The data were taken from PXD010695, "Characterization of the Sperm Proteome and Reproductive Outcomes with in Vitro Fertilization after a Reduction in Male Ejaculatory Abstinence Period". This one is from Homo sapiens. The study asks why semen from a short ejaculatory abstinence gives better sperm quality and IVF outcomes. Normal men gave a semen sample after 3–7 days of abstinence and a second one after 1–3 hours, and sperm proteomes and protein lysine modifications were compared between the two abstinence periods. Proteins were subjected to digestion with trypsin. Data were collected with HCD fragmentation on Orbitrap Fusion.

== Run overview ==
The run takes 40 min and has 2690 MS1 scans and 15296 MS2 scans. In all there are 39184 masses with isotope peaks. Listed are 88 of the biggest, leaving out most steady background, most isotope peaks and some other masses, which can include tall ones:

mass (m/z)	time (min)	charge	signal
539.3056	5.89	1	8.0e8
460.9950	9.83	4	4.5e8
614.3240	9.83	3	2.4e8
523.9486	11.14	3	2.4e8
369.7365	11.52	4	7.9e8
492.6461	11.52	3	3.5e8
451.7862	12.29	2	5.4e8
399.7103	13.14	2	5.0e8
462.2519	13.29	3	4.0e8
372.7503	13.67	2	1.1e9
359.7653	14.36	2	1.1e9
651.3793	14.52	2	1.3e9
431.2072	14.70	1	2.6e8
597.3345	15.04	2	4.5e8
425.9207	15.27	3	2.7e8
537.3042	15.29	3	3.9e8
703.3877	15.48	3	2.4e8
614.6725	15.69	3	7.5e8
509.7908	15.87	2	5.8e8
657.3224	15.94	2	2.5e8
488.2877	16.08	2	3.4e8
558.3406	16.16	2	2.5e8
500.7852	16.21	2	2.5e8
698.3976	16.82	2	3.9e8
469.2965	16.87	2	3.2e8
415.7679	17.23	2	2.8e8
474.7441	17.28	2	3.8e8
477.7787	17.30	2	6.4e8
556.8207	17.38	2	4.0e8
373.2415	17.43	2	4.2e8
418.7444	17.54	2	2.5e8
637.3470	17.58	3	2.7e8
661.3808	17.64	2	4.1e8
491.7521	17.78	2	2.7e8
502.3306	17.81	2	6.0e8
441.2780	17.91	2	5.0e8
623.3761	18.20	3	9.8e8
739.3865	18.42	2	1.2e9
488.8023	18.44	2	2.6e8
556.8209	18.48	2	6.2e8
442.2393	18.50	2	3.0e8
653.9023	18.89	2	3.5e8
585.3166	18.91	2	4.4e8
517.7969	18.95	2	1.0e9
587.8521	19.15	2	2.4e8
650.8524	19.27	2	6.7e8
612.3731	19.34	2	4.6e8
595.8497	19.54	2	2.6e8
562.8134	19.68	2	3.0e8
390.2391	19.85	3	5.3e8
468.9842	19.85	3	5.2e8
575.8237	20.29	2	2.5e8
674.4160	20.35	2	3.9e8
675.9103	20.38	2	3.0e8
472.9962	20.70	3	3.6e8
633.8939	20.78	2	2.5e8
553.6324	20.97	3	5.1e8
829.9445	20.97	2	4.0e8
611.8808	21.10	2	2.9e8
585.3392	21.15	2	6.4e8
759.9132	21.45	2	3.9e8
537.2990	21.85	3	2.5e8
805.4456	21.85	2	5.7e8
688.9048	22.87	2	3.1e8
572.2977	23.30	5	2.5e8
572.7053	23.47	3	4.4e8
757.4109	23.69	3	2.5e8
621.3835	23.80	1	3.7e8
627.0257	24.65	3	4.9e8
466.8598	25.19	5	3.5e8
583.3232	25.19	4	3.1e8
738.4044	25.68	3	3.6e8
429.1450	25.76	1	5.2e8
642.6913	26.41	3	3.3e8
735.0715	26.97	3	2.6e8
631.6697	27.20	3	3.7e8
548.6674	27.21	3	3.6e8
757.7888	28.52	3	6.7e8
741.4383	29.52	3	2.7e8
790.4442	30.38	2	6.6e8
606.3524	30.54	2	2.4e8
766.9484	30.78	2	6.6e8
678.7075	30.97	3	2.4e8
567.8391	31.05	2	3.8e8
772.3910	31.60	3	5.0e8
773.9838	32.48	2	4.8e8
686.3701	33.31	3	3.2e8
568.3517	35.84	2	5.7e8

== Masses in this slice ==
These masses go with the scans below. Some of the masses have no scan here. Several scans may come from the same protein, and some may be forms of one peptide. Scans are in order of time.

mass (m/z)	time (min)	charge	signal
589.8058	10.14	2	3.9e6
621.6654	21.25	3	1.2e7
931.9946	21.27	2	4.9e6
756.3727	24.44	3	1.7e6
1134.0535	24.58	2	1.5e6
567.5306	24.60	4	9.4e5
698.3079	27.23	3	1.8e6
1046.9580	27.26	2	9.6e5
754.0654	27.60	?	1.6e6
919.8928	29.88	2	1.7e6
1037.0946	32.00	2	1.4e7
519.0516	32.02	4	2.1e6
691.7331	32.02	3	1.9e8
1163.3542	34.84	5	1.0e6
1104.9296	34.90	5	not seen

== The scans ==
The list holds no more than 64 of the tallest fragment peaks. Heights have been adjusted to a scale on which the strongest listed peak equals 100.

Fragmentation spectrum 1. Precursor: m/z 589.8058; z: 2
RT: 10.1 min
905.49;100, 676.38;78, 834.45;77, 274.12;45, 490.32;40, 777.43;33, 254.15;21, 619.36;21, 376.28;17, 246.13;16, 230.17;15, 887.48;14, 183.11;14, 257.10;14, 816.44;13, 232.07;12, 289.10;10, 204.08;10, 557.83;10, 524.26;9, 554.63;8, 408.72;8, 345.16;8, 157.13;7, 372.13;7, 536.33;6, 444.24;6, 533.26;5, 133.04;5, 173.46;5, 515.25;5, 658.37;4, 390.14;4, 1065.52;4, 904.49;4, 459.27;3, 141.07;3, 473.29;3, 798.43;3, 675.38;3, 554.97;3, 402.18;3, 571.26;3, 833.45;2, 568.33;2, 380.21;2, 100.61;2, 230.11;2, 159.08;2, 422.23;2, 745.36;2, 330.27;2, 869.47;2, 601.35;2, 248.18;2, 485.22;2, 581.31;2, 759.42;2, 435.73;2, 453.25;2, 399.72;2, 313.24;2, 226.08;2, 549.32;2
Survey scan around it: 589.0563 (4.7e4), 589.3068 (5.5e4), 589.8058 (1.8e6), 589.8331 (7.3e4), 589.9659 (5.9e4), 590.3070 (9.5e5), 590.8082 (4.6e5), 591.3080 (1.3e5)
Plausible peptides: {"LC(cam)AGTGENK(tmt)": 0.99}
Peak annotations:
- 376.28: y1
- 490.32: y2
- 619.36: y3
- 676.38: y4
- 777.43: y5
- 834.45: y6
- 905.49: y7
- 453.25: y7^2+
- 1065.52: y8
- 533.26: y8^2+
- 274.12: b2
- 345.16: b3
- 402.18: b4
- 473.29: y2-NH3
- 601.35: y3-H2O
- 658.37: y4-H2O
- 759.42: y5-H2O
- 380.21: y5-H2O^2+
- 816.44: y6-H2O
- 408.72: y6-H2O^2+
- 887.48: y7-H2O
- 444.24: y7-H2O^2+
- 524.26: y8-H2O^2+
- 485.22: b5-H2O
- 246.13: a2
- 141.07: internal-GT-H2O
- 159.08: internal-GT
- 204.08: internal-C(cam)A-CO
- 230.11: internal-AGT
- 232.07: internal-C(cam)A
- 289.10: internal-C(cam)AG
- 390.14: internal-C(cam)AGT
- 133.04: imm. C(cam)
- 230.17: tag ion

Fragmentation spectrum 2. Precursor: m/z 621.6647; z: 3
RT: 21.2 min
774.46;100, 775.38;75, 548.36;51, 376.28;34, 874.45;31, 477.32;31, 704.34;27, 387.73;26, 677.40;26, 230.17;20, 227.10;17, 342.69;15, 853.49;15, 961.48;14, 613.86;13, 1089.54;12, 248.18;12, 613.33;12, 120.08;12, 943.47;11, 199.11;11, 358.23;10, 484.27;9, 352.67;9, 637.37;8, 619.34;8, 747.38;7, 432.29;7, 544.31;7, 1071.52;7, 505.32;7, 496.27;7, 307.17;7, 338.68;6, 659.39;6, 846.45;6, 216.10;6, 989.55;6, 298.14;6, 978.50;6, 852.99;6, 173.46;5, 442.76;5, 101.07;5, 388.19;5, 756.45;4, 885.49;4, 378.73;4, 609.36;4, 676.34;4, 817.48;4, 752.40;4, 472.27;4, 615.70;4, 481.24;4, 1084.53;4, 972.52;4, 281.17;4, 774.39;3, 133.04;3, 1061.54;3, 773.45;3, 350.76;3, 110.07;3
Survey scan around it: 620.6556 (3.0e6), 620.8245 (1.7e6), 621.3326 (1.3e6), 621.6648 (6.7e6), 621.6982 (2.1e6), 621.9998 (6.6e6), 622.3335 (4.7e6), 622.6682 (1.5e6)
Plausible peptides: {"(tmt)-QWC(cam)AVSQPEATK(tmt)": 0.99}
Peak annotations:
- 376.28: y1
- 477.32: y2
- 548.36: y3
- 677.40: y4
- 774.46: y5
- 387.73: y5^2+
- 989.55: y7
- 358.23: b1
- 544.31: b2
- 704.34: b3
- 775.38: b4
- 874.45: b5
- 961.48: b6
- 1089.54: b7
- 659.39: y4-H2O
- 756.45: y5-H2O
- 378.73: y5-H2O^2+
- 885.49: y6-NH3
- 442.76: y6-H2O^2+
- 972.52: y7-NH3
- 943.47: b6-H2O
- 1071.52: b7-H2O
- 676.34: a3
- 747.38: a4
- 846.45: a5
- 1061.54: a7
- 199.11: internal-PE-CO
- 216.10: internal-SQ
- 227.10: internal-PE
- 298.14: internal-PEA
- 101.07: imm. Q
- 133.04: imm. C(cam)
- 230.17: tag ion

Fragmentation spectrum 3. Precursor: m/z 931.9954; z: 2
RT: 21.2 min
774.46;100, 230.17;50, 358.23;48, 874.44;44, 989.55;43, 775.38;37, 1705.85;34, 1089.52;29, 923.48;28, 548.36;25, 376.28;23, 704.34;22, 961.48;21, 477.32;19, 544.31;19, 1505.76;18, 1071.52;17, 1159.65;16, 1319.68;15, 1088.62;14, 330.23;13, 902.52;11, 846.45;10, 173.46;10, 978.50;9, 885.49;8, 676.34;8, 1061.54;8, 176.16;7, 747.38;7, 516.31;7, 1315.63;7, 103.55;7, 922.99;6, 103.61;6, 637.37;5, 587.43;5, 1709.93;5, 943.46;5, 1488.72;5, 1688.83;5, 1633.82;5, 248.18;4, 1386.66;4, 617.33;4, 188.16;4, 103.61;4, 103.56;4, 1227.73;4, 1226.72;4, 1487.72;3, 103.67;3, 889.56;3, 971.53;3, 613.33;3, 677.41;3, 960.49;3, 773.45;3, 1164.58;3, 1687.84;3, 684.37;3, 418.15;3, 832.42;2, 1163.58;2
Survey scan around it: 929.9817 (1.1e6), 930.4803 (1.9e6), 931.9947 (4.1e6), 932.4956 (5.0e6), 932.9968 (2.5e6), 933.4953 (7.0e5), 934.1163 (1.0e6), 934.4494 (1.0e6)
Same neutral mass as scan 2, at another charge and at about the same time. The peaks in common include scan 2's b5, b6, y1, y2, y3, y4, y5 and y7.
Plausible peptides: {"(tmt)-QWC(cam)AVSQPEATK(tmt)": 0.99}
Peak annotations:
- 376.28: y1
- 477.32: y2
- 548.36: y3
- 677.41: y4
- 774.46: y5
- 902.52: y6
- 989.55: y7
- 1088.62: y8
- 1159.65: y9
- 1319.68: y10
- 1505.76: y11
- 358.23: b1
- 544.31: b2
- 704.34: b3
- 775.38: b4
- 874.44: b5
- 961.48: b6
- 1315.63: b9
- 1386.66: b10
- 1487.72: b11
- 885.49: y6-NH3
- 971.53: y7-H2O
- 1488.72: y11-NH3
- 943.46: b6-H2O
- 1071.52: b7-H2O
- 330.23: a1
- 516.31: a2
- 676.34: a3
- 747.38: a4
- 846.45: a5
- 922.99: parent-H2O^2+
- 923.48: parent-NH3^2+
- 418.15: internal-WC(cam)A
- 230.17: tag ion

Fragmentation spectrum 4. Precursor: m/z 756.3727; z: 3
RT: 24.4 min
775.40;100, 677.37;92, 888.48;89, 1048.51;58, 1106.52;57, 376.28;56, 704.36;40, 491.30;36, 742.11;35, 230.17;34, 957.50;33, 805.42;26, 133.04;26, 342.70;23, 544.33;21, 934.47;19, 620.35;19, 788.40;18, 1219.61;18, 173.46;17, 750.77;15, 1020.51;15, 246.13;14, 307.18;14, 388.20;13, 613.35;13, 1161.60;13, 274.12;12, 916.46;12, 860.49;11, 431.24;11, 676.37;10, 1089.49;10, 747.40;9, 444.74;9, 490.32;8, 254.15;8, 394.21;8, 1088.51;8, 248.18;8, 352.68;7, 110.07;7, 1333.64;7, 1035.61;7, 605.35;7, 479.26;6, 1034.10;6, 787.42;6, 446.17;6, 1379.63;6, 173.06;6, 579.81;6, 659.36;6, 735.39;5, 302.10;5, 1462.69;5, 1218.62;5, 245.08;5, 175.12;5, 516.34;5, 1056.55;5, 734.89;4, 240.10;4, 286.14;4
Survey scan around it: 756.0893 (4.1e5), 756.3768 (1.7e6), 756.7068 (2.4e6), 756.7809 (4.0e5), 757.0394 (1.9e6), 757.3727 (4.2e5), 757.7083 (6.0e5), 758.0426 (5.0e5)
Plausible peptides: {"(tmt)-SNLC(cam)ALC(cam)IGDEQGEN(deam)K(tmt)": 0.99}
Peak annotations:
- 376.28: y1
- 491.30: y2
- 620.35: y3
- 677.37: y4
- 805.42: y5
- 934.47: y6
- 1106.52: y8
- 1219.61: y9
- 1379.63: y10
- 431.24: b2
- 544.33: b3
- 704.36: b4
- 775.40: b5
- 888.48: b6
- 1048.51: b7
- 1161.60: b8
- 1218.62: b9
- 1333.64: b10
- 1462.69: b11
- 659.36: y4-H2O
- 787.42: y5-H2O
- 788.40: y5-NH3
- 394.21: y5-H2O^2+
- 916.46: y6-H2O
- 1088.51: y8-H2O
- 1089.49: y8-NH3
- 516.34: a3
- 747.40: a5
- 860.49: a6
- 1020.51: a7
- 173.06: internal-GD
- 245.08: internal-DE
- 246.13: internal-LC(cam)-CO
- 274.12: internal-LC(cam)
- 286.14: internal-IGD
- 302.10: internal-GDE
- 446.17: internal-C(cam)IGD
- 133.04: imm. C(cam)
- 230.17: tag ion

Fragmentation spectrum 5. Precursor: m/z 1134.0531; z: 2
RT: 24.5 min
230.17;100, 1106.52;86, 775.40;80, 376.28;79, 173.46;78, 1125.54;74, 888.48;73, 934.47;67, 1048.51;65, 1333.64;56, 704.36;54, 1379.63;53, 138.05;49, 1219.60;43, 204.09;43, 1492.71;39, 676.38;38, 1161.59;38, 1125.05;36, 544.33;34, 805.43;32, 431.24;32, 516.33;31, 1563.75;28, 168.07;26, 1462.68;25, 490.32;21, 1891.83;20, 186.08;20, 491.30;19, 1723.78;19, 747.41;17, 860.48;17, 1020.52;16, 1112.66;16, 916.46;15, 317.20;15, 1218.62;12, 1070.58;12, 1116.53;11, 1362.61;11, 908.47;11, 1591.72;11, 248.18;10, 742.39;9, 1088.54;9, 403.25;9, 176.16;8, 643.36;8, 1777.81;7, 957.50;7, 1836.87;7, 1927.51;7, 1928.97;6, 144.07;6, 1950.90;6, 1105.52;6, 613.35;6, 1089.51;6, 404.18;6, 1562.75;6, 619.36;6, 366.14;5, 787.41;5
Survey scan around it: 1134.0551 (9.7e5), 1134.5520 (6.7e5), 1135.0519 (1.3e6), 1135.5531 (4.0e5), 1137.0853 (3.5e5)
The same neutral mass as scan 4, in a different charge state and at about the same time. A modification may sit on another residue here, which would move the fragments between the two sites. Recurring here: that scan's b10, b11, y1, y5, y6, y8, y9 and y10.
Plausible peptides: {"(tmt)-SNLC(cam)ALC(cam)IGDEQ(deam)GENK(tmt)": 0.98}
Peak annotations:
- 376.28: y1
- 490.32: y2
- 619.36: y3
- 676.38: y4
- 805.43: y5
- 934.47: y6
- 1106.52: y8
- 1219.60: y9
- 1379.63: y10
- 1492.71: y11
- 1563.75: y12
- 1723.78: y13
- 1836.87: y14
- 1950.90: y15
- 317.20: b1
- 431.24: b2
- 544.33: b3
- 704.36: b4
- 775.40: b5
- 888.48: b6
- 1048.51: b7
- 1161.59: b8
- 1218.62: b9
- 1333.64: b10
- 1462.68: b11
- 1591.72: b12
- 1777.81: b14
- 1891.83: b15
- 787.41: y5-H2O
- 916.46: y6-H2O
- 1362.61: y10-NH3
- 403.25: a2
- 516.33: a3
- 747.41: a5
- 860.48: a6
- 1020.52: a7
- 1125.05: parent-H2O^2+
- 1125.54: parent-NH3^2+
- 230.17: tag ion

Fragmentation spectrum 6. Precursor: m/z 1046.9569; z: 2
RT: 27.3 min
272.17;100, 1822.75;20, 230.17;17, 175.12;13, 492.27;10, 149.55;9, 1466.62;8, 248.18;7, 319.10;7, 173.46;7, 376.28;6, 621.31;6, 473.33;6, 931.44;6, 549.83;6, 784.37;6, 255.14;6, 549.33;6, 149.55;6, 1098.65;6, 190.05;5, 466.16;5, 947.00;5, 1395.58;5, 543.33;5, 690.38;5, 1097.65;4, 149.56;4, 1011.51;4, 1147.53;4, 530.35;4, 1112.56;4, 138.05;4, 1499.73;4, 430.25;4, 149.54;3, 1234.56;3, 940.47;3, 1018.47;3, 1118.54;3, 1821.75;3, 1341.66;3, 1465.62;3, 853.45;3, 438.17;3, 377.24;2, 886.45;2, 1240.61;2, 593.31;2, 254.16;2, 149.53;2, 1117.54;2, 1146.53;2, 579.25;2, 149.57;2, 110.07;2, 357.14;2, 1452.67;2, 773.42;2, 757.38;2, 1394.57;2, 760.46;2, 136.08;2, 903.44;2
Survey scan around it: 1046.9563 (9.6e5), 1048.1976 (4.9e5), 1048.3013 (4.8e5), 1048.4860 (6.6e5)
Plausible peptides: {"(tmt)-FDEYFSQ(deam)SC(cam)APGSDPR": 0.95}
Peak annotations:
- 175.12: y1
- 272.17: y2
- 377.24: b1
- 492.27: b2
- 621.31: b3
- 784.37: b4
- 931.44: b5
- 1018.47: b6
- 1394.57: b9
- 1465.62: b10
- 1821.75: b14
- 254.16: y2-H2O
- 255.14: y2-NH3
- 593.31: a3
- 903.44: a5
- 357.14: internal-PGSD
- 136.08: imm. Y
- 230.17: tag ion

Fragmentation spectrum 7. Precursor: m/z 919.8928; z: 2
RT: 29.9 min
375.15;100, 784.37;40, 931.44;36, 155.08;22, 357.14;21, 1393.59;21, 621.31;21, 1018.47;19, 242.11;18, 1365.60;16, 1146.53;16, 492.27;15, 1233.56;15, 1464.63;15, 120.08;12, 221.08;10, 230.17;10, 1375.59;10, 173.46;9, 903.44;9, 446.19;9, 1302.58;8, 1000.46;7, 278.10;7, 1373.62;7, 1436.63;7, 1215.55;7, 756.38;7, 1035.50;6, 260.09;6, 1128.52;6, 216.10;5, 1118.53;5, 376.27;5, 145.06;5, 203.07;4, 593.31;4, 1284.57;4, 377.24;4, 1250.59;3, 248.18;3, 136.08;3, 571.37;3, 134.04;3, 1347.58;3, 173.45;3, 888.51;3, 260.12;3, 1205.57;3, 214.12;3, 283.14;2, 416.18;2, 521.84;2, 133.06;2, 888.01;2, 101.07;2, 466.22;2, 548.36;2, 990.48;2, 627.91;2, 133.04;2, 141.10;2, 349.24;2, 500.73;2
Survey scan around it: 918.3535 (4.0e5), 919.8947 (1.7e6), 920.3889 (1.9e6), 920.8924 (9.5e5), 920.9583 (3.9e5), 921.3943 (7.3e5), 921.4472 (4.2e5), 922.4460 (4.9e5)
Against scan 6, this peptide measures about 254.13 Da lighter. The peaks in common include that scan's b1, b2, b3, b4, b5 and b6.
Plausible peptides: {"(tmt)-FDEYFSQSC(cam)APGSD": 0.99}
Peak annotations:
- 134.04: y1
- 221.08: y2
- 278.10: y3
- 375.15: y4
- 446.19: y5
- 377.24: b1
- 492.27: b2
- 621.31: b3
- 784.37: b4
- 931.44: b5
- 1018.47: b6
- 1146.53: b7
- 1233.56: b8
- 1393.59: b9
- 1464.63: b10
- 203.07: y2-H2O
- 260.09: y3-H2O
- 357.14: y4-H2O
- 1000.46: b6-H2O
- 1128.52: b7-H2O
- 1215.55: b8-H2O
- 1375.59: b9-H2O
- 349.24: a1
- 593.31: a3
- 756.38: a4
- 903.44: a5
- 990.48: a6
- 1118.53: a7
- 1205.57: a8
- 1365.60: a9
- 1436.63: a10
- 145.06: internal-GS
- 155.08: internal-PG
- 216.10: internal-SQ
- 242.11: internal-PGS
- 101.07: imm. Q
- 120.08: imm. F
- 133.04: imm. C(cam)
- 136.08: imm. Y
- 230.17: tag ion

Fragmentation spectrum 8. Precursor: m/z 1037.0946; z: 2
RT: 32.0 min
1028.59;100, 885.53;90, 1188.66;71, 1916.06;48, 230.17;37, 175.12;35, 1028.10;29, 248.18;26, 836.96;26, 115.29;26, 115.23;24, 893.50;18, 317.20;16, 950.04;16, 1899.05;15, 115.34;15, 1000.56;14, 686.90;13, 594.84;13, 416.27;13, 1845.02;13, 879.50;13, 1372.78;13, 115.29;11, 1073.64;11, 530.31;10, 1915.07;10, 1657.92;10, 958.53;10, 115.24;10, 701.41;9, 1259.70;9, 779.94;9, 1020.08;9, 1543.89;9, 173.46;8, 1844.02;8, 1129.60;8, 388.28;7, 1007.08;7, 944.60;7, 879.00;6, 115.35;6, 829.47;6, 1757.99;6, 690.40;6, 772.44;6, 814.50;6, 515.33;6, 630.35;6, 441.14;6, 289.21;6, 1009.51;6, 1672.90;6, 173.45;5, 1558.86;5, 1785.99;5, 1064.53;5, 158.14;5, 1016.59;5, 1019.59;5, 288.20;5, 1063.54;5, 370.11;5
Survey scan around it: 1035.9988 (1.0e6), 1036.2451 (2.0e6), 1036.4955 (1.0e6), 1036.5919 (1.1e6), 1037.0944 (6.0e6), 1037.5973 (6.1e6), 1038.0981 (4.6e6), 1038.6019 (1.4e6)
Plausible peptides: {"(tmt)-SVNGK(tmt)EDAIWNLLR": 0.99}
Peak annotations:
- 175.12: y1
- 288.20: y2
- 515.33: y4
- 701.41: y5
- 814.50: y6
- 885.53: y7
- 1000.56: y8
- 1129.60: y9
- 1543.89: y11
- 772.44: y11^2+
- 1657.92: y12
- 829.47: y12^2+
- 879.00: y13^2+
- 317.20: b1
- 416.27: b2
- 530.31: b3
- 944.60: b5
- 1073.64: b6
- 1188.66: b7
- 594.84: b7^2+
- 1259.70: b8
- 630.35: b8^2+
- 1372.78: b9
- 686.90: b9^2+
- 1558.86: b10
- 779.94: b10^2+
- 1672.90: b11
- 836.96: b11^2+
- 1785.99: b12
- 893.50: b12^2+
- 950.04: b13^2+
- 289.21: a1
- 388.28: a2
- 1757.99: a12
- 1028.10: parent-H2O^2+
- 1028.59: parent-NH3^2+
- 230.17: tag ion
- 879.50: y13^2+ isotope

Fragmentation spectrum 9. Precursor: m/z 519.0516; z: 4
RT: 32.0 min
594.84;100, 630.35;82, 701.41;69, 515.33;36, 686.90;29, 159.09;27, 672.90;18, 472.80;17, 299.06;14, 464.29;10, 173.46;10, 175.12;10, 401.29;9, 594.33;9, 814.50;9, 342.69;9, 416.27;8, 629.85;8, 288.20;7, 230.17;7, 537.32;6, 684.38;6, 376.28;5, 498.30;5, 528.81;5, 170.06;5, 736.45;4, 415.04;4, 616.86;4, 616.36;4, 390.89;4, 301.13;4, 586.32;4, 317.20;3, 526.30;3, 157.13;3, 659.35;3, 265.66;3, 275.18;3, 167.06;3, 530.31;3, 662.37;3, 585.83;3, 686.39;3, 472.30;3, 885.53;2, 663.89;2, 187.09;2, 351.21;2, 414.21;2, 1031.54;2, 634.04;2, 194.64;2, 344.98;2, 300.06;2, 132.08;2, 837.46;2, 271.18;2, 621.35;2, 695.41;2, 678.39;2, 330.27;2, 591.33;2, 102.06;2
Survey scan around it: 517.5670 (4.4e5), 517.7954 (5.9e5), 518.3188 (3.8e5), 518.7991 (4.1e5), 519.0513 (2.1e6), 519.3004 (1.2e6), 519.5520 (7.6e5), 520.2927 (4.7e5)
Same neutral mass as scan 8, in a different charge state and at about the same time. Recurring here: that scan's b8^2+, b9^2+, y1, y2, y4, y5, y6 and y7.
Plausible peptides: {"(tmt)-SVNGK(tmt)EDAIWNLLR": 0.99}
Peak annotations:
- 175.12: y1
- 288.20: y2
- 401.29: y3
- 515.33: y4
- 701.41: y5
- 351.21: y5^2+
- 814.50: y6
- 885.53: y7
- 317.20: b1
- 416.27: b2
- 530.31: b3
- 472.80: b5^2+
- 537.32: b6^2+
- 594.84: b7^2+
- 630.35: b8^2+
- 686.90: b9^2+
- 271.18: y2-NH3
- 498.30: y4-NH3
- 684.38: y5-NH3
- 342.69: y5-NH3^2+
- 464.29: b5-NH3^2+
- 528.81: b6-NH3^2+
- 585.83: b7-H2O^2+
- 621.35: b8-H2O^2+
- 301.13: internal-WN
- 414.21: internal-IWN
- 659.35: internal-GK(tmt)ED
- 102.06: imm. E
- 159.09: imm. W
- 230.17: tag ion

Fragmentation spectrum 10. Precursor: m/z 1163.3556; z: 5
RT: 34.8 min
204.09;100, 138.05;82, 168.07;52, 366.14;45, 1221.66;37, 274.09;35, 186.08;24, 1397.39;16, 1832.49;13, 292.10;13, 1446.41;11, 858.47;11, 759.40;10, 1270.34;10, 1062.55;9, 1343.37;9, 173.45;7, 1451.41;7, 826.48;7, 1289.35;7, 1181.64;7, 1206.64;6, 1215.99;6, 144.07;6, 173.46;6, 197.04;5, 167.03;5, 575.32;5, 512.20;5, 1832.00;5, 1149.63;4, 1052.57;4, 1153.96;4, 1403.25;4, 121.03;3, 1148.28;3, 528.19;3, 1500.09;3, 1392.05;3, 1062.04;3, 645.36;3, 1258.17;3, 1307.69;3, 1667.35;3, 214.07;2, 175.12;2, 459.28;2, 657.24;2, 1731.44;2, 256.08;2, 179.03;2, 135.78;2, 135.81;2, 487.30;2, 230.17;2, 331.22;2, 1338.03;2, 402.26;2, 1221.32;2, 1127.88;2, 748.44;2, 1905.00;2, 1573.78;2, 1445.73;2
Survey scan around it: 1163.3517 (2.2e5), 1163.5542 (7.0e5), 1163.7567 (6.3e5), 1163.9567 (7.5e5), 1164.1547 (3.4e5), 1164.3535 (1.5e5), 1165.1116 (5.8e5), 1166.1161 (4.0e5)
Plausible peptides: {"(tmt)-TAGWNVPIGTLRPFLN(HexNAc4Hex5Fuc1NeuAc2)WTGPPEPIEAAVAR as its M+2 isotope": 0.90}
Peak annotations:
- 175.12: y1
- 487.30: y5
- 826.48: y8
- 1052.57: y10
- 1149.63: y11
- 575.32: y11^2+
- 1206.64: y12
- 1307.69: y13
- 331.22: b1
- 402.26: b2
- 459.28: b3
- 645.36: b4
- 759.40: b5
- 858.47: b6
- 748.44: b12^2+
- 138.05: ox HexNAc fragment
- 144.07: ox HexNAc fragment
- 168.07: ox HexNAc-2H2O
- 186.08: ox HexNAc-H2O
- 204.09: ox HexNAc
- 274.09: ox NeuAc-H2O
- 292.10: ox NeuAc
- 366.14: ox HexHexNAc
- 512.20: ox HexHexNAcFuc
- 528.19: ox Hex2HexNAc
- 657.24: ox HexHexNAcNeuAc
- 1153.96: Y0^3+
- 1221.66: Y1^3+
- 1270.34: Y1+Fuc^3+
- 1289.35: Y2^3+
- 1338.03: Y2+Fuc^3+
- 1343.37: Y3^3+
- 1397.39: Y4^3+
- 1451.41: Y5^3+
- 1905.00: Y1+Fuc^2+
- 230.17: tag ion

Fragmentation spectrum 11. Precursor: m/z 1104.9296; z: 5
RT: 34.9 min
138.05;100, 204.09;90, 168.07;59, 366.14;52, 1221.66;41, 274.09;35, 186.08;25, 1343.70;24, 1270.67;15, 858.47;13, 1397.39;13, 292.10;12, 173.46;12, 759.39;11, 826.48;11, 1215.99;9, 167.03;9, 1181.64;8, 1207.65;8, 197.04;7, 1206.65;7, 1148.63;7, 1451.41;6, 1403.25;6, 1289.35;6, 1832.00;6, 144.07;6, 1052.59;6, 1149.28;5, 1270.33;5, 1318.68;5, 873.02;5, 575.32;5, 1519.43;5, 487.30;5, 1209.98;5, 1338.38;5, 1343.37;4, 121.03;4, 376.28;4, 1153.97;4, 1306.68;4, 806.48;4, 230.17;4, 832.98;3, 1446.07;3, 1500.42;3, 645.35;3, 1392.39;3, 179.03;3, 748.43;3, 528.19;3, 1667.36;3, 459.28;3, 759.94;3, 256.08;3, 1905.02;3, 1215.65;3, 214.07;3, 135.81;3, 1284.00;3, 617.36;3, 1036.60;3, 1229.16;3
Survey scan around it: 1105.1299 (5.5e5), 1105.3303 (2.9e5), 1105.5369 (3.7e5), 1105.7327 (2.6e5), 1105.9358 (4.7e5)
Plausible peptides: {"(tmt)-TAGWNVPIGTLRPFLN(HexNAc4Hex5Fuc1NeuAc1)WTGPPEPIEAAVAR as its M+1 isotope": 0.90}
Peak annotations:
- 487.30: y5
- 826.48: y8
- 1052.59: y10
- 575.32: y11^2+
- 1206.65: y12
- 459.28: b3
- 645.35: b4
- 759.39: b5
- 858.47: b6
- 748.43: b12^2+
- 617.36: a4
- 138.05: ox HexNAc fragment
- 144.07: ox HexNAc fragment
- 168.07: ox HexNAc-2H2O
- 186.08: ox HexNAc-H2O
- 204.09: ox HexNAc
- 274.09: ox NeuAc-H2O
- 292.10: ox NeuAc
- 366.14: ox HexHexNAc
- 528.19: ox Hex2HexNAc
- 1153.97: Y0^3+
- 1221.66: Y1^3+
- 1270.33: Y1+Fuc^3+
- 1289.35: Y2^3+
- 1343.37: Y3^3+
- 1397.39: Y4^3+
- 1451.41: Y5^3+
- 1832.00: Y1^2+
- 1905.02: Y1+Fuc^2+
- 230.17: tag ion
- 1207.65: y12 isotope
- 1270.67: Y1+Fuc^3+ isotope
- 1343.70: Y3^3+ isotope

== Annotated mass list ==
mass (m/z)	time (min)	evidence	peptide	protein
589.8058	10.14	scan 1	LC(cam)AGTGENK(tmt)	LTF
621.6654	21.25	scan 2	(tmt)-QWC(cam)AVSQPEATK(tmt)	LTF
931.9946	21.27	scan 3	(tmt)-QWC(cam)AVSQPEATK(tmt)	LTF
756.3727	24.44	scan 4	(tmt)-SNLC(cam)ALC(cam)IGDEQGEN(deam)K(tmt)	LTF
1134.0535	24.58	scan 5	(tmt)-SNLC(cam)ALC(cam)IGDEQ(deam)GENK(tmt)	LTF
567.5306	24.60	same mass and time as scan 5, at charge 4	(tmt)-SNLC(cam)ALC(cam)IGDEQ(deam)GENK(tmt)	LTF
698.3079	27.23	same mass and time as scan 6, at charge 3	(tmt)-FDEYFSQ(deam)SC(cam)APGSDPR	LTF
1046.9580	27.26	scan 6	(tmt)-FDEYFSQ(deam)SC(cam)APGSDPR	LTF
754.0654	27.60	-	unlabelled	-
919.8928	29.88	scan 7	(tmt)-FDEYFSQSC(cam)APGSD	LTF
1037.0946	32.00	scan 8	(tmt)-SVNGK(tmt)EDAIWNLLR	LTF
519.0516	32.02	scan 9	(tmt)-SVNGK(tmt)EDAIWNLLR	LTF
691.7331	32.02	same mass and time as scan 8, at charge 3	(tmt)-SVNGK(tmt)EDAIWNLLR	LTF
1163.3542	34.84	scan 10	(tmt)-TAGWNVPIGTLRPFLN(HexNAc4Hex5Fuc1NeuAc2)WTGPPEPIEAAVAR as its M+2 isotope	LTF
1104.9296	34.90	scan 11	(tmt)-TAGWNVPIGTLRPFLN(HexNAc4Hex5Fuc1NeuAc1)WTGPPEPIEAAVAR as its M+1 isotope	LTF

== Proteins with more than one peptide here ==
- Scans 1, 2, 3, 4, 5, 6, 7, 8, 9, 10 and 11: 7 peptides of Lactotransferrin (LTF, P02788). These scans cover residues 26-37, 141-170, 191-199, 278-291 and 504-535 of its 710 residues.